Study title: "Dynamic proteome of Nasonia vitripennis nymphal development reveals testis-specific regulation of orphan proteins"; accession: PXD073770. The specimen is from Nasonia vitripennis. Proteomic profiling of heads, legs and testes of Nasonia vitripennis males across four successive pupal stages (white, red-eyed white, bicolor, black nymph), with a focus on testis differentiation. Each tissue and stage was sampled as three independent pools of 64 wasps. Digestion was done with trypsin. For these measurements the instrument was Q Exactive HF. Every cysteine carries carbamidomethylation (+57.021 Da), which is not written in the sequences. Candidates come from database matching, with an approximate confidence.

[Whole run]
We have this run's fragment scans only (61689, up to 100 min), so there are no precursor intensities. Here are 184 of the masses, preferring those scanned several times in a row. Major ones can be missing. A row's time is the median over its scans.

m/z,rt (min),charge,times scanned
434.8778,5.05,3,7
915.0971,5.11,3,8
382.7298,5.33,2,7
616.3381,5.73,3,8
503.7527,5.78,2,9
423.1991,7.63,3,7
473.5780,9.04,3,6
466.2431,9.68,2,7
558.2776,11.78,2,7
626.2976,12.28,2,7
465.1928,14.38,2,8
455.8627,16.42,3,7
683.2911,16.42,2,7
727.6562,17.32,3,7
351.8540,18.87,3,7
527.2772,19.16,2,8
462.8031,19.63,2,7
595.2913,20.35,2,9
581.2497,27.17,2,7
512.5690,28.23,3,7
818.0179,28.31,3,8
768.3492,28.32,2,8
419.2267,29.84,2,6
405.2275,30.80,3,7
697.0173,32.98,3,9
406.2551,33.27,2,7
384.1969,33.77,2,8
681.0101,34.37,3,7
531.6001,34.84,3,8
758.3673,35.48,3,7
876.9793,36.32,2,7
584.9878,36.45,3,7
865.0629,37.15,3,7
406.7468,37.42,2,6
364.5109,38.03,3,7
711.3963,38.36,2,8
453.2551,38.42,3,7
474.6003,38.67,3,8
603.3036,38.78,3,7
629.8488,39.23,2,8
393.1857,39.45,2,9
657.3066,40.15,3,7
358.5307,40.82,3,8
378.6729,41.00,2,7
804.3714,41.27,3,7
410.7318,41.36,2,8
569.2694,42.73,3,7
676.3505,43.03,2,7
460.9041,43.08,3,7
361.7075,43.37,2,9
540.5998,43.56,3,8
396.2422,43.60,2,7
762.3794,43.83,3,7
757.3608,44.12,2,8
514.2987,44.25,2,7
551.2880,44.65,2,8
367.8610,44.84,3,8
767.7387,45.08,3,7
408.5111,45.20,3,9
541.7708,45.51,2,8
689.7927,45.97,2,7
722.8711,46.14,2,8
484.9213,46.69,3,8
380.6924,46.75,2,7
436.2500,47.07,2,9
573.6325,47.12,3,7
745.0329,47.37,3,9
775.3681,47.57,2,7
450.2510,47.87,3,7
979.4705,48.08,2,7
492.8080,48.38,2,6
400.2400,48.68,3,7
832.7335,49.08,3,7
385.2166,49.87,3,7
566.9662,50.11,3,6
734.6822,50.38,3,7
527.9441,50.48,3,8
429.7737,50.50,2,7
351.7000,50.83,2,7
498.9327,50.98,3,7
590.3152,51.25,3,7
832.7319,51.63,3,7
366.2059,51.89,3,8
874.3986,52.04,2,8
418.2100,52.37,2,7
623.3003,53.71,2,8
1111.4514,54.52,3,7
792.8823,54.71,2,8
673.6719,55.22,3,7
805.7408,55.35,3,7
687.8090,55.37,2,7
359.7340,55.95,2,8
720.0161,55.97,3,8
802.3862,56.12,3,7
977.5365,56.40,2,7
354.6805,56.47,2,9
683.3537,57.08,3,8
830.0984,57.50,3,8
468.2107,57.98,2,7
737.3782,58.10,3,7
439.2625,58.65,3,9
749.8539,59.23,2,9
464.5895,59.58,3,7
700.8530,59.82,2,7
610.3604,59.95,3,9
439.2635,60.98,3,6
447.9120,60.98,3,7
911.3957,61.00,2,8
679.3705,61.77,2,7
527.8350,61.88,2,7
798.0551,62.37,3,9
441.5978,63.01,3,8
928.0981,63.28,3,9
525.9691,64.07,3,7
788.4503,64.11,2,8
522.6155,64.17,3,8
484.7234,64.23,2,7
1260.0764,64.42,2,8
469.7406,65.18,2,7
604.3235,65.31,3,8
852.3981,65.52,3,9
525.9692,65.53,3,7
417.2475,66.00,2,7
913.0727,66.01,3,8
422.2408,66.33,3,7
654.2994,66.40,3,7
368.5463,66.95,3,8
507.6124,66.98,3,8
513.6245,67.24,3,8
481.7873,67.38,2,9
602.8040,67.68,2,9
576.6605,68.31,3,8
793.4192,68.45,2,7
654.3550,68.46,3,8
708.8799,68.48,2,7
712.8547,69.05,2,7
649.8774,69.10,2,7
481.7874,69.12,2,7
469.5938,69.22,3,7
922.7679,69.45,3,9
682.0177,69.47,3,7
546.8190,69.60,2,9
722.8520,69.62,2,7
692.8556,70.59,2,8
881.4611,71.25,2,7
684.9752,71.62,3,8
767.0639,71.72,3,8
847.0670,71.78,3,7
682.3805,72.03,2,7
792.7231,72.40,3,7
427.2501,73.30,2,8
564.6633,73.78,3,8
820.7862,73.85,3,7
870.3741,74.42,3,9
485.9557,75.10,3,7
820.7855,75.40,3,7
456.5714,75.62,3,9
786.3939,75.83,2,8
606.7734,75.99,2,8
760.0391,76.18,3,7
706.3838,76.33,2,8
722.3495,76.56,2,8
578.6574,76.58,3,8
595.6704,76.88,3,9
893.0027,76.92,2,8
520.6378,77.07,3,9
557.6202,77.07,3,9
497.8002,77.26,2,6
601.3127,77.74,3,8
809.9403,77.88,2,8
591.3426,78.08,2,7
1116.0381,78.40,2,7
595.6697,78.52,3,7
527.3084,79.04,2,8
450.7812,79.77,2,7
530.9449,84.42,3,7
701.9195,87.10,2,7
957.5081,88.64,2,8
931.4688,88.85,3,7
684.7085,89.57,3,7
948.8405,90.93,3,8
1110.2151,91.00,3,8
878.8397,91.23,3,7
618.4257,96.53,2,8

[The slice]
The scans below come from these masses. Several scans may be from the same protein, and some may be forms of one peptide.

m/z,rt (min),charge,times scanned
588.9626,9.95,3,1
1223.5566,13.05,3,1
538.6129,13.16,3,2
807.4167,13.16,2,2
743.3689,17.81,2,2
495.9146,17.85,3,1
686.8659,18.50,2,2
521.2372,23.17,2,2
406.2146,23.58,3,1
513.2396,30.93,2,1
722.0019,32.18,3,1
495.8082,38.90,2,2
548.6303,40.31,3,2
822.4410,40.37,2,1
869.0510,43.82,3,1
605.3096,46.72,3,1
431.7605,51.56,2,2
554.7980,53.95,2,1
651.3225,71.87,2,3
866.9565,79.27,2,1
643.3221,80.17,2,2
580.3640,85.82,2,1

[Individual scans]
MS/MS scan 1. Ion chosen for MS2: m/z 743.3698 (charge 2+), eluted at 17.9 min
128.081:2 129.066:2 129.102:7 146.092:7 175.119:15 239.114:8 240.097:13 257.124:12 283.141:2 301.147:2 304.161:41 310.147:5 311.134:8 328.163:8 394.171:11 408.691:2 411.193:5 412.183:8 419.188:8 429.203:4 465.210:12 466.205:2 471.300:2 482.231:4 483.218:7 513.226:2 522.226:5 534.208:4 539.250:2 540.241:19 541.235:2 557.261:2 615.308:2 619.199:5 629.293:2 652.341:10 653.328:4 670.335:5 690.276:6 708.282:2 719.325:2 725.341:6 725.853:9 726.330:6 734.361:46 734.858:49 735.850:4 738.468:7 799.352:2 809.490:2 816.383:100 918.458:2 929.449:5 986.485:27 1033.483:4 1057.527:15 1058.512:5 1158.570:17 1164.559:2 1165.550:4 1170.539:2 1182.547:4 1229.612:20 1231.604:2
Call: QQATAGIPGKDDER
Chance of being right: 0.99
Interpreted peaks: 175.119 y1, 304.161 y2, 419.188 y3, 534.208 y4, 719.325 y6, 816.383 y7, 408.691 y7++, 986.485 y9, 1057.527 y10, 1158.570 y11, 1229.612 y12, 615.308 y12++, 257.124 b2, 328.163 b3, 429.203 b4, 557.261 b6, 799.352 y7-NH3, 670.335 y13-H2O++, 239.114 b2-H2O, 240.097 b2-NH3, 310.147 b3-H2O, 311.134 b3-NH3, 411.193 b4-H2O, 412.183 b4-NH3, 482.231 b5-H2O, 483.218 b5-NH3, 539.250 b6-H2O, 540.241 b6-NH3, 652.341 b7-H2O, 653.328 b7-NH3, 1164.559 b12-H2O, 1165.550 b12-NH3, 734.361 prec-H2O++, 734.858 prec-NH3++, 129.066 int(AG), 283.141 int(QAT-H2O), 301.147 int(QAT), 513.226 int(PGKDD)

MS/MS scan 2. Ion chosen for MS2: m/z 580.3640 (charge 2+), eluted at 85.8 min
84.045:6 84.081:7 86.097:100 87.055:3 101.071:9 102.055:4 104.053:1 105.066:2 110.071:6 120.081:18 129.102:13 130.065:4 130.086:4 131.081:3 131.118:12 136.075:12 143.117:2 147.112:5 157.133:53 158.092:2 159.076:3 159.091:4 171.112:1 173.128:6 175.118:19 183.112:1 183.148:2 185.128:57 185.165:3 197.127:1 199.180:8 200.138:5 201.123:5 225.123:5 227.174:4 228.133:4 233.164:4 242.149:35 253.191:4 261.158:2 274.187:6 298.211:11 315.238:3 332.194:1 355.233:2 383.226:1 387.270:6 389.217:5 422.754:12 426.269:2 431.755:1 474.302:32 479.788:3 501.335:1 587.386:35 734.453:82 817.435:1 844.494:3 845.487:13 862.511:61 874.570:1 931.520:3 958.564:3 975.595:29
Call: ALLQFLSLVR
Chance of being right: 0.99
Interpreted peaks: 175.118 y1, 274.187 y2, 387.270 y3, 474.302 y4, 587.386 y5, 734.453 y6, 862.511 y7, 431.755 y7++, 975.595 y8, 185.128 b2, 298.211 b3, 426.269 b4, 158.092 y1-NH3, 844.494 y7-H2O, 845.487 y7-NH3, 422.754 y7-H2O++, 958.564 y8-NH3, 479.788 y8-NH3++, 157.133 a2, 173.128 int(LS-CO), 183.112 int(LS-H2O), 199.180 int(LL-CO), 201.123 int(LS), 227.174 int(LL), 233.164 int(FL-CO), 242.149 int(LQ), 261.158 int(FL), 355.233 int(LLQ), 389.217 int(LQF), 84.045 immonium Q-NH3, 86.097 immonium L/I, 101.071 immonium Q, 120.081 immonium F

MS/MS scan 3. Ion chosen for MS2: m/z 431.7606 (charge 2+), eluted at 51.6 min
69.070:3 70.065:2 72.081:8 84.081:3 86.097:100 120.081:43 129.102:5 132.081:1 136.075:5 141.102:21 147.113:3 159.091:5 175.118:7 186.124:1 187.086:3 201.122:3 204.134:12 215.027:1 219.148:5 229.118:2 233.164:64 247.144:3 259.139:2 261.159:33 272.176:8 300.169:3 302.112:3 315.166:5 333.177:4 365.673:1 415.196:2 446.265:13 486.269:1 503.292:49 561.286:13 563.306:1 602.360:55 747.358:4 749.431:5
Call: LFVGGLTR
Chance of being right: 0.99
Interpreted peaks: 175.118 y1, 503.292 y5, 602.360 y6, 749.431 y7, 261.159 b2, 259.139 y2-NH3, 486.269 y5-NH3, 233.164 a2, 219.148 int(FV-CO), 247.144 int(FV), 72.081 immonium V, 86.097 immonium L/I, 120.081 immonium F

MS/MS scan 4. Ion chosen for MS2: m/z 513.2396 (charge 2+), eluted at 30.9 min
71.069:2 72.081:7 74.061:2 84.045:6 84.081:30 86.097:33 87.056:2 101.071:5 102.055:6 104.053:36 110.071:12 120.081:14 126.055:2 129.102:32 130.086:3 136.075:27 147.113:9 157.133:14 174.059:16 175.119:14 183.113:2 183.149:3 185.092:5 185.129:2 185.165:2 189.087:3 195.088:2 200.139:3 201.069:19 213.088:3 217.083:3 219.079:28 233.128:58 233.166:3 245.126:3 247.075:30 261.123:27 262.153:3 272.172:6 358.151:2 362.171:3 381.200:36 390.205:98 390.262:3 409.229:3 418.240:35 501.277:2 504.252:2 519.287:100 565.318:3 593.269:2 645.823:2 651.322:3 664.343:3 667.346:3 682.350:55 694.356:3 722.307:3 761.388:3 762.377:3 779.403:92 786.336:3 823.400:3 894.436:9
Call: MDPYTGVSR
Chance of being right: 0.99
Interpreted peaks: 175.119 y1, 262.153 y2, 418.240 y4, 519.287 y5, 682.350 y6, 779.403 y7, 390.205 y7++, 894.436 y8, 247.075 b2, 245.126 y2-NH3, 501.277 y5-H2O, 664.343 y6-H2O, 761.388 y7-H2O, 762.377 y7-NH3, 381.200 y7-H2O++, 219.079 a2, 185.092 int(DP-CO), 213.088 int(DP), 233.128 int(PY-CO), 261.123 int(PY), 362.171 int(PYT), 72.081 immonium V, 74.061 immonium T, 104.053 immonium M, 136.075 immonium Y

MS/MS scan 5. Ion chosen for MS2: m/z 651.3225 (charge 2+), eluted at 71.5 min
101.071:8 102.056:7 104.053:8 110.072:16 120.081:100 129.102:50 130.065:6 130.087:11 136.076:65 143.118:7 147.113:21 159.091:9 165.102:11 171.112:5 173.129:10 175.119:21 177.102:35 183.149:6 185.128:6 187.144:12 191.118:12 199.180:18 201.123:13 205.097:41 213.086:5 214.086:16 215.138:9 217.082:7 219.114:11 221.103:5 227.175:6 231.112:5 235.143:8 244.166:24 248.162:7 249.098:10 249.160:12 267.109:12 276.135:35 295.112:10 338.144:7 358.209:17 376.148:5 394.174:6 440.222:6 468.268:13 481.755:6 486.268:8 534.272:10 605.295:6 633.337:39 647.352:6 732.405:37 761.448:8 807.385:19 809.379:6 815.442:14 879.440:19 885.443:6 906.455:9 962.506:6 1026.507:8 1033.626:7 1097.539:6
Call: GFAFM(+15.99)VFQNPK
Chance of being right: 0.99
Interpreted peaks: 147.113 y1, 244.166 y2, 358.209 y3, 486.268 y4, 633.337 y5, 732.405 y6, 879.440 y7, 440.222 y7++, 1026.507 y8, 1097.539 y9, 205.097 b2, 276.135 b3, 129.102 y1-H2O, 130.087 y1-NH3, 815.442 y7-CH4SO, 962.506 y8-CH4SO, 177.102 a2, 191.118 int(FA-CO), 219.114 int(FA), 295.112 int(FM(+15.99)), 101.071 immonium Q, 104.053 immonium M, 120.081 immonium F

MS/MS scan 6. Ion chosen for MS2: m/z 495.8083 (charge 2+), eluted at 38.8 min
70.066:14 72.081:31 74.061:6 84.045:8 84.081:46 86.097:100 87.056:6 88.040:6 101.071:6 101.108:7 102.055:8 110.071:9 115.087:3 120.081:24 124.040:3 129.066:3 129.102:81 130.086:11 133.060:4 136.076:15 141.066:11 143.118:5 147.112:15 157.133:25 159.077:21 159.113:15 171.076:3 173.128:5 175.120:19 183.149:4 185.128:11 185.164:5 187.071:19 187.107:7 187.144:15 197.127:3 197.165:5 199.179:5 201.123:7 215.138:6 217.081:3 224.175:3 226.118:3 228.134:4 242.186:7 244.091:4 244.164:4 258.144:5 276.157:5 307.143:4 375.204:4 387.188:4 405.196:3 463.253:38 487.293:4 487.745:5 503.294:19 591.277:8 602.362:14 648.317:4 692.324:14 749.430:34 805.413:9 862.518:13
Compared with scan 3, this peptide measures about 128.10 Da heavier. The peaks in common include that scan's y1, y5 and y7.
Call: KLFVGGLTR
Chance of being right: 0.99
Interpreted peaks: 175.120 y1, 503.294 y5, 749.430 y7, 862.518 y8, 242.186 b2, 602.362 b6, 224.175 b2-H2O, 101.108 a1, 487.293 prec-NH3++, 228.134 int(GGL), 72.081 immonium V, 74.061 immonium T, 84.081 immonium K-NH3, 86.097 immonium L/I, 120.081 immonium F
Likely co-fragmented peptide: GELTWEEK/2 at m/z 496.24, with 147.112 y1, 187.071 b2, 276.157 y2, 405.196 y3, 591.277 y4, 692.324 y5, 805.413 y6

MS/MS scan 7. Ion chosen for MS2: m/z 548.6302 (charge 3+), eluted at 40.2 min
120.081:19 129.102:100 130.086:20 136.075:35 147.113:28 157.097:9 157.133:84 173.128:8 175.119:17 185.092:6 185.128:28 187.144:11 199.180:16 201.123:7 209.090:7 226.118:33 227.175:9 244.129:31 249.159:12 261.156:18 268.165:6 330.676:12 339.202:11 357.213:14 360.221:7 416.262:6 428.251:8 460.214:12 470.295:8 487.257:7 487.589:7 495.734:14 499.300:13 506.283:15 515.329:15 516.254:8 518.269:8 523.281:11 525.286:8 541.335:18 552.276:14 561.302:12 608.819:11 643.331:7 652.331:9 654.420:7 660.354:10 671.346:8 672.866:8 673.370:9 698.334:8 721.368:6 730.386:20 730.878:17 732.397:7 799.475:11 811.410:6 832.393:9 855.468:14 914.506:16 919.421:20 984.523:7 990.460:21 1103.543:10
Call: AIDKLLASGDHYVNK
Chance of being right: 0.99
Interpreted peaks: 147.113 y1, 261.156 y2, 360.221 y3, 523.281 y4, 660.354 y5, 330.676 y5++, 832.393 y7, 919.421 y8, 460.214 y8++, 990.460 y9, 495.734 y9++, 1103.543 y10, 552.276 y10++, 608.819 y11++, 672.866 y12++, 730.386 y13++, 487.257 y13+++, 185.128 b2, 428.251 b4, 541.335 b5, 654.420 b6, 984.523 b10, 561.302 b11++, 129.102 y1-H2O, 130.086 y1-NH3, 244.129 y2-NH3, 721.368 y13-H2O++, 157.133 a2, 199.180 int(LL-CO), 227.175 int(LL), 357.213 int(IDK), 470.295 int(IDKL), 136.075 immonium Y, 487.589 y13+++ isotope, 673.370 y12++ isotope

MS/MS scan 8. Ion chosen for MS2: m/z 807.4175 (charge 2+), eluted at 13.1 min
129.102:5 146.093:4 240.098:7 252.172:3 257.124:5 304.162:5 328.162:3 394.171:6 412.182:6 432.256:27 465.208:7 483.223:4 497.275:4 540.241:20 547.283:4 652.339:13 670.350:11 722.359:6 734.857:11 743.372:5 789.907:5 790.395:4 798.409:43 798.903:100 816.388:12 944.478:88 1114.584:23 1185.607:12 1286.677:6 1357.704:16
Relative to scan 1, this peptide measures about 128.10 Da heavier. The peaks in common include scan 1's b2 and b3. Shifted by that mass: scan 1's y2 to 432.256 (y3 here), y3 to 547.283 (y4 here), y7 to 944.478 (y8 here), y9 to 1114.584 (y10 here), y11 to 1286.677 (y12 here).
Call: QQATAGIPGKDDERK
Chance of being right: 0.99
Interpreted peaks: 432.256 y3, 547.283 y4, 790.395 y6, 944.478 y8, 1114.584 y10, 1286.677 y12, 1357.704 y13, 257.124 b2, 328.162 b3, 670.350 b7, 129.102 y1-H2O, 240.098 b2-NH3, 412.182 b4-NH3, 483.223 b5-NH3, 540.241 b6-NH3, 652.339 b7-H2O, 798.409 prec-H2O++, 798.903 prec-NH3++

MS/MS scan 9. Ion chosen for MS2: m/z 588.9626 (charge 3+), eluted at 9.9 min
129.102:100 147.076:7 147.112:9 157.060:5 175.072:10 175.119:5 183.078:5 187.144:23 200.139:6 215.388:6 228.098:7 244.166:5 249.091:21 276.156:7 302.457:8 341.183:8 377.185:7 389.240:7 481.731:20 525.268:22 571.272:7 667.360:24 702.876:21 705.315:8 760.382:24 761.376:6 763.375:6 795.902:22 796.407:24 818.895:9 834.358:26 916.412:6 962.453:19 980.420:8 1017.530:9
Call: SSADASTKDQTKEQIR
Chance of being right: 0.90
Interpreted peaks: 175.119 y1, 1017.530 y8, 667.360 y11++, 702.876 y12++, 760.382 y13++, 795.902 y14++, 175.072 b2, 157.060 b2-H2O, 228.098 b3-H2O, 147.076 a2, 796.407 y14++ isotope

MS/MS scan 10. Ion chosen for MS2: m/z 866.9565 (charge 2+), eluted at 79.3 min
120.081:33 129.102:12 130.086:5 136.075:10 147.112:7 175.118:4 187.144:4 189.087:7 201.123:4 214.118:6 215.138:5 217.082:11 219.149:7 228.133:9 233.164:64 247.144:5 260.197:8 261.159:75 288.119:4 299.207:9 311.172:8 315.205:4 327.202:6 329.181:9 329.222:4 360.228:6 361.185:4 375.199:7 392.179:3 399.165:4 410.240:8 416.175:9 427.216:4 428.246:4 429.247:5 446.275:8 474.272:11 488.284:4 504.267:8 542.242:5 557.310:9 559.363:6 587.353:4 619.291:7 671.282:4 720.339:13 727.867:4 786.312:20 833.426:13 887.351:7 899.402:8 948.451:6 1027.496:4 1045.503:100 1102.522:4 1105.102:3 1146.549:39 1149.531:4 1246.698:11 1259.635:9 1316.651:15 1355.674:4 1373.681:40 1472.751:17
Call: IFVGGLTPDITDEDIK
Chance of being right: 0.99
Interpreted peaks: 147.112 y1, 260.197 y2, 504.267 y4, 619.291 y5, 720.339 y6, 833.426 y7, 948.451 y8, 1045.503 y9, 1146.549 y10, 1259.635 y11, 1316.651 y12, 1373.681 y13, 1472.751 y14, 261.159 b2, 360.228 b3, 474.272 b5, 587.353 b6, 129.102 y1-H2O, 130.086 y1-NH3, 1027.496 y9-H2O, 1355.674 y13-H2O, 727.867 y14-H2O++, 233.164 a2, 446.275 a5, 559.363 a6, 187.144 int(LT-CO), 189.087 int(TD-CO), 214.118 int(VGG), 215.138 int(LT), 217.082 int(TD), 219.149 int(FV-CO), 228.133 int(GGL), 247.144 int(FV), 327.202 int(VGGL), 329.181 int(GGLT), 361.185 int(FVGG), 427.216 int(LTPD), 542.242 int(PDITD), 120.081 immonium F

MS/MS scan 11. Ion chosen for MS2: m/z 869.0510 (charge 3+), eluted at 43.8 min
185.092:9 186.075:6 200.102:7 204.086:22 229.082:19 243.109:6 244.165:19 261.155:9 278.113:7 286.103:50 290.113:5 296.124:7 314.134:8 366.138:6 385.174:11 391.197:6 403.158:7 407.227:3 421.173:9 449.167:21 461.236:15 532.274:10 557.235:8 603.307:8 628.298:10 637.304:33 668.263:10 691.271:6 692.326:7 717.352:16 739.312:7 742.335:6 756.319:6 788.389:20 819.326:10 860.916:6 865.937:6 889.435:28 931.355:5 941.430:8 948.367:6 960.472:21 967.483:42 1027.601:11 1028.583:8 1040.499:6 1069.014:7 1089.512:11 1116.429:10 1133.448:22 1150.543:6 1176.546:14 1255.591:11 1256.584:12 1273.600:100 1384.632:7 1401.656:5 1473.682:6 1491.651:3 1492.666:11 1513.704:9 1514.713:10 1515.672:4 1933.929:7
Call: (+42.01)-ADGYQNQENAAQPSEATANAAAENK
Chance of being right: 0.99
Interpreted peaks: 261.155 y2, 461.236 y4, 532.274 y5, 603.307 y6, 717.352 y7, 788.389 y8, 889.435 y9, 960.472 y10, 1089.512 y11, 1176.546 y12, 1273.600 y13, 637.304 y13++, 1401.656 y14, 229.082 b2, 286.103 b3, 449.167 b4, 691.271 b6, 819.326 b7, 948.367 b8, 1133.448 b10, 1255.591 y13-H2O, 1256.584 y13-NH3, 628.298 y13-H2O++, 1384.632 y14-NH3, 692.326 y14-H2O++, 1116.429 b10-NH3, 421.173 a4, 185.092 int(PS), 200.102 int(AQ), 243.109 int(QN), 296.124 int(PSE-H2O), 314.134 int(PSE), 385.174 int(PSEA)

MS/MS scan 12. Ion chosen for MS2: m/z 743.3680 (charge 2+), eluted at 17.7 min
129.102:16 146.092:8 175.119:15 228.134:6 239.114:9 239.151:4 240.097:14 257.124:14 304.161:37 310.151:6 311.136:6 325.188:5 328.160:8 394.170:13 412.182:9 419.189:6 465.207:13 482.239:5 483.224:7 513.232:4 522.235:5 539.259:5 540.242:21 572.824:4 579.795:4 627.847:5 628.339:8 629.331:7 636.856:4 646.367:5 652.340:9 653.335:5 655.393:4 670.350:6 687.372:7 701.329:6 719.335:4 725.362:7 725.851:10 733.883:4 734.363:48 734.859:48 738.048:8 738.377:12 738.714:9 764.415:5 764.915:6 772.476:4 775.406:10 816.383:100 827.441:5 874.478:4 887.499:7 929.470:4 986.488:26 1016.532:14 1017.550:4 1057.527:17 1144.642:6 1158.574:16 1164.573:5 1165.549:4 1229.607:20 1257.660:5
Same precursor as scan 1 and at about the same time. Recurring here: that scan's y2, y3, y6, y7, y9, y10, y11 and y12.
Call: QQATAGIPGKDDER
Chance of being right: 0.99
Interpreted peaks: 175.119 y1, 304.161 y2, 419.189 y3, 719.335 y6, 816.383 y7, 929.470 y8, 986.488 y9, 1057.527 y10, 1158.574 y11, 579.795 y11++, 1229.607 y12, 257.124 b2, 328.160 b3, 670.350 b7, 701.329 y6-H2O, 239.114 b2-H2O, 240.097 b2-NH3, 310.151 b3-H2O, 311.136 b3-NH3, 412.182 b4-NH3, 482.239 b5-H2O, 483.224 b5-NH3, 539.259 b6-H2O, 540.242 b6-NH3, 652.340 b7-H2O, 1164.573 b12-H2O, 1165.549 b12-NH3, 734.363 prec-H2O++, 734.859 prec-NH3++, 325.188 int(GIPG), 513.232 int(PGKDD)

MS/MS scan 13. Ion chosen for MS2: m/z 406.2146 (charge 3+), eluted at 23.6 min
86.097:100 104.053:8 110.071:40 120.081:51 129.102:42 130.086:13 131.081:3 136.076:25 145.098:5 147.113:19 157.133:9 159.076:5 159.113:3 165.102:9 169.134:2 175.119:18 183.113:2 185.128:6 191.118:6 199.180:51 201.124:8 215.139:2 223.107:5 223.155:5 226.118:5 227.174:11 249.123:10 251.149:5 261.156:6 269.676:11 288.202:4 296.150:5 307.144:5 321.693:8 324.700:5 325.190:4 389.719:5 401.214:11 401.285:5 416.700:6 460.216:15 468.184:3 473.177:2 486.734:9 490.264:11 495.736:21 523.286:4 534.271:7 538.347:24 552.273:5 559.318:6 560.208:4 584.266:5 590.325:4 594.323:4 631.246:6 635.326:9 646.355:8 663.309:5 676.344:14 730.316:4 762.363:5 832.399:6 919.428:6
Compared with scan 7, this peptide measures about 427.25 Da lighter. Recurring here: scan 7's y1, y2, y4, y7, y8, y8++, y9++ and y10++. Moved by the same mass: scan 7's b6 to 227.174 (b2 here).
Call: LLASGDHYVNK
Chance of being right: 0.99
Interpreted peaks: 147.113 y1, 261.156 y2, 131.081 y2++, 523.286 y4, 832.399 y7, 416.700 y7++, 919.428 y8, 460.216 y8++, 307.144 y8+++, 495.736 y9++, 552.273 y10++, 227.174 b2, 129.102 y1-H2O, 130.086 y1-NH3, 486.734 y9-H2O++, 676.344 b7-H2O, 199.180 a2, 157.133 int(LA-CO), 159.076 int(AS), 185.128 int(LA), 473.177 int(GDHY), 86.097 immonium L/I, 110.071 immonium H, 136.076 immonium Y

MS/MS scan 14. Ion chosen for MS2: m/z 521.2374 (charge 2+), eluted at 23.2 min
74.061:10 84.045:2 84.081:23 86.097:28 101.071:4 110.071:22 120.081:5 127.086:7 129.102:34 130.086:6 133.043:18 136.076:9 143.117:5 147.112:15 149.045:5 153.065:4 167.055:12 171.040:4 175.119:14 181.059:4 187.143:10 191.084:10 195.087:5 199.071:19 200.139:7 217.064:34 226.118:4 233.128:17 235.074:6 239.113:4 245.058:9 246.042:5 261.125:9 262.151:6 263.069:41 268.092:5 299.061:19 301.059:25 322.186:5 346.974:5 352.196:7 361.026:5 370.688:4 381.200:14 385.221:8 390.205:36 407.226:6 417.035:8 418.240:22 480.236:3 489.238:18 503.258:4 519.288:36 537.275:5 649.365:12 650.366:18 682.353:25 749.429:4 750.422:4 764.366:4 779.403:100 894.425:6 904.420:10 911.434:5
Against scan 4, this peptide measures about 16.00 Da heavier. Shared peaks include that scan's y1, y2, y4, y5, y6, y7, y7++ and y8. Shifted by that mass: scan 4's b2 to 263.069.
Call: M(+15.99)DPYTGVSR
Chance of being right: 0.99
Interpreted peaks: 175.119 y1, 262.151 y2, 418.240 y4, 519.288 y5, 682.353 y6, 779.403 y7, 390.205 y7++, 894.425 y8, 263.069 b2, 381.200 y7-H2O++, 199.071 b2-CH4SO, 245.058 b2-H2O, 235.074 a2, 489.238 prec-CH4SO++, 74.061 immonium T, 136.076 immonium Y

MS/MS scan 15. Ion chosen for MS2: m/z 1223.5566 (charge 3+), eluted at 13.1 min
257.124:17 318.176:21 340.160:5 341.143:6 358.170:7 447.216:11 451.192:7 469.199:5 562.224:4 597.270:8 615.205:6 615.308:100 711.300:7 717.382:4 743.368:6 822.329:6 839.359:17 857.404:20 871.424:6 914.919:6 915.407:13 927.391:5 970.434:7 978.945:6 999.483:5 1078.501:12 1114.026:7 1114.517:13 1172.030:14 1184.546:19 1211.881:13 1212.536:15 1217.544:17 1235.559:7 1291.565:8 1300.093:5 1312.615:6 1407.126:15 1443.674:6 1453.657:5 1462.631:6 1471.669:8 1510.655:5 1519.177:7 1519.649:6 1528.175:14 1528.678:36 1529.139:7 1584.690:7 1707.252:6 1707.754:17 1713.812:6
Call: QQTQQNQSQQQDAAQQDGKSEQGQQQQPAEGNK
Chance of being right: 0.99
Interpreted peaks: 318.176 y3, 447.216 y4, 615.308 y6, 743.368 y7, 871.424 y8, 999.483 y9, 1184.546 y11, 1312.615 y12, 1528.678 y14, 1713.812 y16, 857.404 y16++, 914.919 y17++, 978.945 y18++, 1078.501 y20++, 1114.026 y21++, 1235.559 y23++, 1407.126 y26++, 1528.175 y28++, 257.124 b2, 358.170 b3, 1584.690 b14, 1114.517 b20++, 970.434 y18-NH3++, 1462.631 y27-NH3++, 1519.649 y28-NH3++, 340.160 b3-H2O, 341.143 b3-NH3, 469.199 b4-NH3, 597.270 b5-NH3, 711.300 b6-NH3, 839.359 b7-NH3, 1519.177 b27-NH3++, 1217.544 prec-H2O+++

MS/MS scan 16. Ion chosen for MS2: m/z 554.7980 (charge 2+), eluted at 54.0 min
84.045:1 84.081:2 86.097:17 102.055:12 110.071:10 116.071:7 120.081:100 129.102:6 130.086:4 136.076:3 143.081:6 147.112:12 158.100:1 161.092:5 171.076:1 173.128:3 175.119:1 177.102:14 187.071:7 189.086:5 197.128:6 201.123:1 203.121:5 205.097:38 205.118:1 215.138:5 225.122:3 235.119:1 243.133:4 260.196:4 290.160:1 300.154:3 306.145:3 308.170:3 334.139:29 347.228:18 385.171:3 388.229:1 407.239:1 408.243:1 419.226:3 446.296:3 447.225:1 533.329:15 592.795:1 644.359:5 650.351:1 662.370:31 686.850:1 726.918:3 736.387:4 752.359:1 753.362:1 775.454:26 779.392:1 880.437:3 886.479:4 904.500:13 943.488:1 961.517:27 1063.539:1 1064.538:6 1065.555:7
Call: FGEIESVSIK
Chance of being right: 0.99
Interpreted peaks: 147.112 y1, 260.196 y2, 347.228 y3, 446.296 y4, 533.329 y5, 662.370 y6, 775.454 y7, 388.229 y7++, 904.500 y8, 961.517 y9, 205.097 b2, 334.139 b3, 447.225 b4, 129.102 y1-H2O, 130.086 y1-NH3, 644.359 y6-H2O, 886.479 y8-H2O, 177.102 a2, 306.145 a3, 419.226 a4, 173.128 int(SI-CO), 187.071 int(GE), 201.123 int(SI), 215.138 int(EI-CO), 225.122 int(EI-H2O), 243.133 int(EI), 300.154 int(GEI), 84.045 immonium E-H2O, 84.081 immonium K-NH3, 86.097 immonium L/I, 102.055 immonium E, 120.081 immonium F

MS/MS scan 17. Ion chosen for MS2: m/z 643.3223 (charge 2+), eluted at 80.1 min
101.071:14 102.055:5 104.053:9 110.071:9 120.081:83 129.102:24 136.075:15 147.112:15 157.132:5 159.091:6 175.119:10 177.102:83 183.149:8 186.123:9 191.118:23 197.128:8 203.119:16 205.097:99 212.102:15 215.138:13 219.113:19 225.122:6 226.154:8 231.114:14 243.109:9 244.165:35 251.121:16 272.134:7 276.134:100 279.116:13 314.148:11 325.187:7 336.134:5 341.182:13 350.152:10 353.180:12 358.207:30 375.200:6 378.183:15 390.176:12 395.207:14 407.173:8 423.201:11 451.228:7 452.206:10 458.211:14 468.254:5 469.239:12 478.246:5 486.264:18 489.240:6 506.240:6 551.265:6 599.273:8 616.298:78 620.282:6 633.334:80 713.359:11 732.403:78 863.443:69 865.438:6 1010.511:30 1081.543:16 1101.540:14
Compared with scan 5, the neutral mass is about 16.00 Da lighter. The peaks in common include that scan's b2, b3, y1, y2, y3, y4, y5 and y6. Moved by the same mass: that scan's y7 to 863.443, y8 to 1010.511, y9 to 1081.543.
Call: GFAFMVFQNPK
Chance of being right: 0.99
Interpreted peaks: 147.112 y1, 244.165 y2, 358.207 y3, 486.264 y4, 633.334 y5, 732.403 y6, 863.443 y7, 1010.511 y8, 1081.543 y9, 205.097 b2, 276.134 b3, 423.201 b4, 129.102 y1-H2O, 226.154 y2-H2O, 341.182 y3-NH3, 468.254 y4-H2O, 469.239 y4-NH3, 177.102 a2, 395.207 a4, 191.118 int(FA-CO), 203.119 int(MV-CO), 212.102 int(NP), 219.113 int(FA), 231.114 int(MV), 243.109 int(QN), 251.121 int(FM-CO), 279.116 int(FM), 350.152 int(AFM), 375.200 int(VFQ), 378.183 int(FMV), 390.176 int(FQN), 506.240 int(MVFQ), 101.071 immonium Q, 104.053 immonium M, 120.081 immonium F

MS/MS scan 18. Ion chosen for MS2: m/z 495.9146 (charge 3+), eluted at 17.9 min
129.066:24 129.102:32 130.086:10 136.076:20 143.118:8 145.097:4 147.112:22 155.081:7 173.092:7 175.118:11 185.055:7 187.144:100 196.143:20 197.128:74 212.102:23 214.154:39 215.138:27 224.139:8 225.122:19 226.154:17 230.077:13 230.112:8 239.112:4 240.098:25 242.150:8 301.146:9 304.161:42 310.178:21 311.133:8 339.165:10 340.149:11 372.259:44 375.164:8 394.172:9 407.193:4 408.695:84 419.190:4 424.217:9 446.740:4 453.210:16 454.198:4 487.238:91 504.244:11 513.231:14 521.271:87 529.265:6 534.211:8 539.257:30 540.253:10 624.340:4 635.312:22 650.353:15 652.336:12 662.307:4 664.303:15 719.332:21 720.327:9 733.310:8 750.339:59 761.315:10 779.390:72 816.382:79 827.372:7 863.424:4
The same neutral mass as scan 12, in a different charge state and at about the same time. Shared peaks include that scan's y1, y2, y3, y6 and y7.
Call: QQATAGIPGKDDER
Chance of being right: 0.99
Interpreted peaks: 175.118 y1, 304.161 y2, 419.190 y3, 534.211 y4, 662.307 y5, 719.332 y6, 816.382 y7, 408.695 y7++, 529.265 y10++, 239.112 b2-H2O, 240.098 b2-NH3, 311.133 b3-NH3, 539.257 b6-H2O, 652.336 b7-H2O, 212.102 int(TAG-H2O), 230.112 int(TAG), 513.231 int(PGKDD)
Likely co-fragmented peptide: QIDNPNYK/2 at m/z 496.25, with 147.112 y1, 242.150 b2, 310.178 y2, 424.217 y3, 521.271 y4, 635.312 y5, 750.339 y6, 863.424 y7

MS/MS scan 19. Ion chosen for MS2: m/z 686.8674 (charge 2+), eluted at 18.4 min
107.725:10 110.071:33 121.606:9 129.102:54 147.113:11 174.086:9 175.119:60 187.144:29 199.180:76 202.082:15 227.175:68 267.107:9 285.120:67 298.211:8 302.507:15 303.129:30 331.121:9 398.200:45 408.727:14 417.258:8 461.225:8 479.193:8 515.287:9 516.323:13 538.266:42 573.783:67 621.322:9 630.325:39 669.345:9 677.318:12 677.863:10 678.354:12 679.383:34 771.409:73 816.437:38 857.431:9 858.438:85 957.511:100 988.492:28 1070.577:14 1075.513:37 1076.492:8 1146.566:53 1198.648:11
Against scan 13, the neutral mass is about 156.10 Da heavier. Recurring here: scan 13's b2. Shifted by that mass, divided by the ion's charge: scan 13's y2 to 417.258 (y3 here), y4 to 679.383 (y5 here), y7 to 988.492 (y8 here), y8 to 1075.513 (y9 here), y8++ to 538.266 (y9++ here).
Call: LLASGDHYVNKR
Chance of being right: 0.99
Interpreted peaks: 175.119 y1, 417.258 y3, 516.323 y4, 679.383 y5, 816.437 y6, 408.727 y6++, 988.492 y8, 1075.513 y9, 538.266 y9++, 1146.566 y10, 573.783 y10++, 630.325 y11++, 227.175 b2, 298.211 b3, 621.322 y11-H2O++, 199.180 a2, 677.863 prec-H2O++, 678.354 prec-NH3++, 331.121 int(ASGD), 110.071 immonium H
Likely co-fragmented peptide: NSTIVSPDAGGAKR/2 at m/z 686.86, with 202.082 b2, 303.129 b3, 771.409 y8, 858.438 y9, 957.511 y10

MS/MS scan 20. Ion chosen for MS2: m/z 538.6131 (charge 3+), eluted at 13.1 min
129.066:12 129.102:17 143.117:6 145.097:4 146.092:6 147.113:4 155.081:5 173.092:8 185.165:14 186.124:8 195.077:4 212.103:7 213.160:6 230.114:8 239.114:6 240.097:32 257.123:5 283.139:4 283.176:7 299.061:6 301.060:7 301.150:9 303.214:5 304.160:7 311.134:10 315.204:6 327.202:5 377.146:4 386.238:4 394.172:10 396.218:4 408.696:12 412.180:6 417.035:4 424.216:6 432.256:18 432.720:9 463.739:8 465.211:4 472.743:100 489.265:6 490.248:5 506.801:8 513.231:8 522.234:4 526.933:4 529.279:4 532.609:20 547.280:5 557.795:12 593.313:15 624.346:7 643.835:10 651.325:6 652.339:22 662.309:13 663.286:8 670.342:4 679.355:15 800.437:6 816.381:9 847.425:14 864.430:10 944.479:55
Same neutral mass as scan 8, at another charge and at about the same time. Shared peaks include that scan's b2, y3, y4 and y8.
Call: QQATAGIPGKDDERK
Chance of being right: 0.99
Interpreted peaks: 147.113 y1, 303.214 y2, 432.256 y3, 547.280 y4, 662.309 y5, 847.425 y7, 424.216 y7++, 944.479 y8, 472.743 y8++, 529.279 y9++, 557.795 y10++, 593.313 y11++, 643.835 y12++, 679.355 y13++, 257.123 b2, 129.102 y1-H2O, 463.739 y8-H2O++, 239.114 b2-H2O, 240.097 b2-NH3, 311.134 b3-NH3, 412.180 b4-NH3, 652.339 b7-H2O, 532.609 prec-H2O+++, 129.066 int(AG), 145.097 int(AT-CO), 155.081 int(PG), 173.092 int(AT), 186.124 int(GK), 212.103 int(TAG-H2O), 230.114 int(TAG), 283.139 int(QAT-H2O), 283.176 int(PGK), 301.150 int(QAT), 513.231 int(PGKDD)

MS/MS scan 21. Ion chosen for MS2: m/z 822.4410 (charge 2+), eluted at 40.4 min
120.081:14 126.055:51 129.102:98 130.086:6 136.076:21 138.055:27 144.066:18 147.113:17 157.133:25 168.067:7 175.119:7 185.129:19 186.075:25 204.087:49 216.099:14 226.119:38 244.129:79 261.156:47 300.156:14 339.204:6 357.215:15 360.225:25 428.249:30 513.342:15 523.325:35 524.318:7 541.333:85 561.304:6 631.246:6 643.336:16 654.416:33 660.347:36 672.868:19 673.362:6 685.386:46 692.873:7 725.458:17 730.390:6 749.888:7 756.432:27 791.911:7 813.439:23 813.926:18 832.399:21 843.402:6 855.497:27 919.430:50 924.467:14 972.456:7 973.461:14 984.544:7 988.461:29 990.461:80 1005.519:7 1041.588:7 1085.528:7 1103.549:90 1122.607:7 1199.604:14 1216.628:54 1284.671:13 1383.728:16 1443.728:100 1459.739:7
Same neutral mass as scan 7, in a different charge state and at about the same time. The peaks in common include scan 7's y3, y5, y7, y8, y9, y10, y12++ and y13++.
Call: AIDKLLASGDHYVNK
Chance of being right: 0.99
Interpreted peaks: 147.113 y1, 261.156 y2, 360.225 y3, 660.347 y5, 832.399 y7, 919.430 y8, 990.461 y9, 1103.549 y10, 1216.628 y11, 672.868 y12++, 1459.739 y13, 730.390 y13++, 185.129 b2, 300.156 b3, 428.249 b4, 541.333 b5, 654.416 b6, 725.458 b7, 984.544 b10, 561.304 b11++, 1284.671 b12, 1383.728 b13, 129.102 y1-H2O, 130.086 y1-NH3, 244.129 y2-NH3, 972.456 y9-H2O, 1085.528 y10-H2O, 1199.604 y11-NH3, 523.325 b5-H2O, 524.318 b5-NH3, 157.133 a2, 513.342 a5, 813.439 prec-H2O++, 813.926 prec-NH3++, 216.099 int(ASG), 357.215 int(IDK), 136.076 immonium Y

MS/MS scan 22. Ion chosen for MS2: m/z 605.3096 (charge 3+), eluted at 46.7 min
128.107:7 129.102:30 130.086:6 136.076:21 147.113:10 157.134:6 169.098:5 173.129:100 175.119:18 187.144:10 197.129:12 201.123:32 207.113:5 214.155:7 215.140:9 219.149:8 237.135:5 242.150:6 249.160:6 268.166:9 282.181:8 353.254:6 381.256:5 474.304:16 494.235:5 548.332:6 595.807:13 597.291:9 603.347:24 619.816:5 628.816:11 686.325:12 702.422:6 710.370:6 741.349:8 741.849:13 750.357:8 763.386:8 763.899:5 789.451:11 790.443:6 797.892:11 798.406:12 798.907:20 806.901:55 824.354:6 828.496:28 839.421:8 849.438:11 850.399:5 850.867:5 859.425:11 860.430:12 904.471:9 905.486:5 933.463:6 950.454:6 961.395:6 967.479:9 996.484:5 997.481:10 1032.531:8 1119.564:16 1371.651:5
Call: TVIQDHSQDSVESVLR isolated at M+1
Chance of being right: 0.99
Interpreted peaks: 175.119 y1, 474.304 y4, 603.347 y5, 702.422 y6, 789.451 y7, 904.471 y8, 1032.531 y9, 1119.564 y10, 628.816 y11++, 1371.651 y12, 686.325 y12++, 750.357 y13++, 806.901 y14++, 201.123 b2, 619.816 y11-H2O++, 741.349 y13-H2O++, 741.849 y13-NH3++, 797.892 y14-H2O++, 173.129 a2, 214.155 int(IQ-CO), 242.150 int(IQ), 494.235 int(IQDH)

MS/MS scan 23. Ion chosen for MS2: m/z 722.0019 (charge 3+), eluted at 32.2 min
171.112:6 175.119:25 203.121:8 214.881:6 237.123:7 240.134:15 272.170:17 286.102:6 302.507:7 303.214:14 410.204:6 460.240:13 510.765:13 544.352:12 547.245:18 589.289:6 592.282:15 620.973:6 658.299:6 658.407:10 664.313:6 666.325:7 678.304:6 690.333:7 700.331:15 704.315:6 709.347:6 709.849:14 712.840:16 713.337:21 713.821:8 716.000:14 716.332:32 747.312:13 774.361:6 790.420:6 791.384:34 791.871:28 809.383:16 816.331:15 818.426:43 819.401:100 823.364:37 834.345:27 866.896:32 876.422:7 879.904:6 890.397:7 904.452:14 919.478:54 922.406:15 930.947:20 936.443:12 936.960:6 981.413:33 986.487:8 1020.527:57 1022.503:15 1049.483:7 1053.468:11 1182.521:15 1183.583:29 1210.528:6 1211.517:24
Call: SSEKDAESFYTTCNQIRK
Chance of being right: 0.99
Interpreted peaks: 303.214 y2, 544.352 y4, 658.407 y5, 818.426 y6, 919.478 y7, 460.240 y7++, 1020.527 y8, 510.765 y8++, 1183.583 y9, 709.347 y11++, 809.383 y13++, 866.896 y14++, 930.947 y15++, 747.312 b7, 834.345 b8, 981.413 b9, 700.331 y11-H2O++, 286.102 b3-H2O, 816.331 b8-H2O, 716.000 prec-H2O+++, 716.332 prec-NH3+++

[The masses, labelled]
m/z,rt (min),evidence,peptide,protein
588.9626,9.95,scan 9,SSADASTKDQTKEQIR,THO complex subunit 5 (A0A7M7G8L1)
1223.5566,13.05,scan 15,QQTQQNQSQQQDAAQQDGKSEQGQQQQPAEGNK,RRM domain-containing protein (A0A7M7H8J1)
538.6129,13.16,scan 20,QQATAGIPGKDDERK,RRM domain-containing protein (A0A7M7H8J1)
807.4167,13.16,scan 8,QQATAGIPGKDDERK,RRM domain-containing protein (A0A7M7H8J1)
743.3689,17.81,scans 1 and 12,QQATAGIPGKDDER,RRM domain-containing protein (A0A7M7H8J1)
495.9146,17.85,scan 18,QQATAGIPGKDDER,RRM domain-containing protein (A0A7M7H8J1)
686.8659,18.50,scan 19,LLASGDHYVNKR,RRM domain-containing protein (A0A7M7H8J1)
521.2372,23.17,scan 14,M(+15.99)DPYTGVSR,RRM domain-containing protein (A0A7M7H8J1)
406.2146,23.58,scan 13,LLASGDHYVNK,RRM domain-containing protein (A0A7M7H8J1)
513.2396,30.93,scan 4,MDPYTGVSR,RRM domain-containing protein (A0A7M7H8J1)
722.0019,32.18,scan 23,SSEKDAESFYTTCNQIRK,THO complex subunit 5 (A0A7M7G8L1)
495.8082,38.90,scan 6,KLFVGGLTR,RRM domain-containing protein (A0A7M7H8J1)
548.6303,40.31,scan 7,AIDKLLASGDHYVNK,RRM domain-containing protein (A0A7M7H8J1)
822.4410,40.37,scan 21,AIDKLLASGDHYVNK,RRM domain-containing protein (A0A7M7H8J1)
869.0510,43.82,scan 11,(+42.01)-ADGYQNQENAAQPSEATANAAAENK,RRM domain-containing protein (A0A7M7H8J1)
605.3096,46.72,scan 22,TVIQDHSQDSVESVLR isolated at M+1,THO complex subunit 5 (A0A7M7G8L1)
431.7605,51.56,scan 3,LFVGGLTR,RRM domain-containing protein (A0A7M7H8J1)
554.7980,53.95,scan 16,FGEIESVSIK,RRM domain-containing protein (A0A7M7H8J1)
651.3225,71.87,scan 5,GFAFM(+15.99)VFQNPK,RRM domain-containing protein (A0A7M7H8J1)
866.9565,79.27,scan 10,IFVGGLTPDITDEDIK,RRM domain-containing protein (A0A7M7H8J1)
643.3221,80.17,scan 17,GFAFMVFQNPK,RRM domain-containing protein (A0A7M7H8J1)
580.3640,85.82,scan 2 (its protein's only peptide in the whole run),ALLQFLSLVR,Tyrosine-protein phosphatase non-receptor type 9 (A0A7M7QR42) (rests on one peptide)

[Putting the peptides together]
- Scans 1, 3, 4, 5, 6, 7, 8, 10, 11, 12, 13, 14, 15, 16, 17, 18, 19, 20 and 21: 13 peptides of RRM domain-containing protein (100119193, A0A7M7H8J1). These scans cover residues 84-164, 178-223 and 239-254 of its 392 residues.
- Scans 9, 22 and 23: 3 peptides of THO complex subunit 5 (100123658, A0A7M7G8L1). These scans cover residues 48-65, 75-90 and 470-485 of its 673 residues.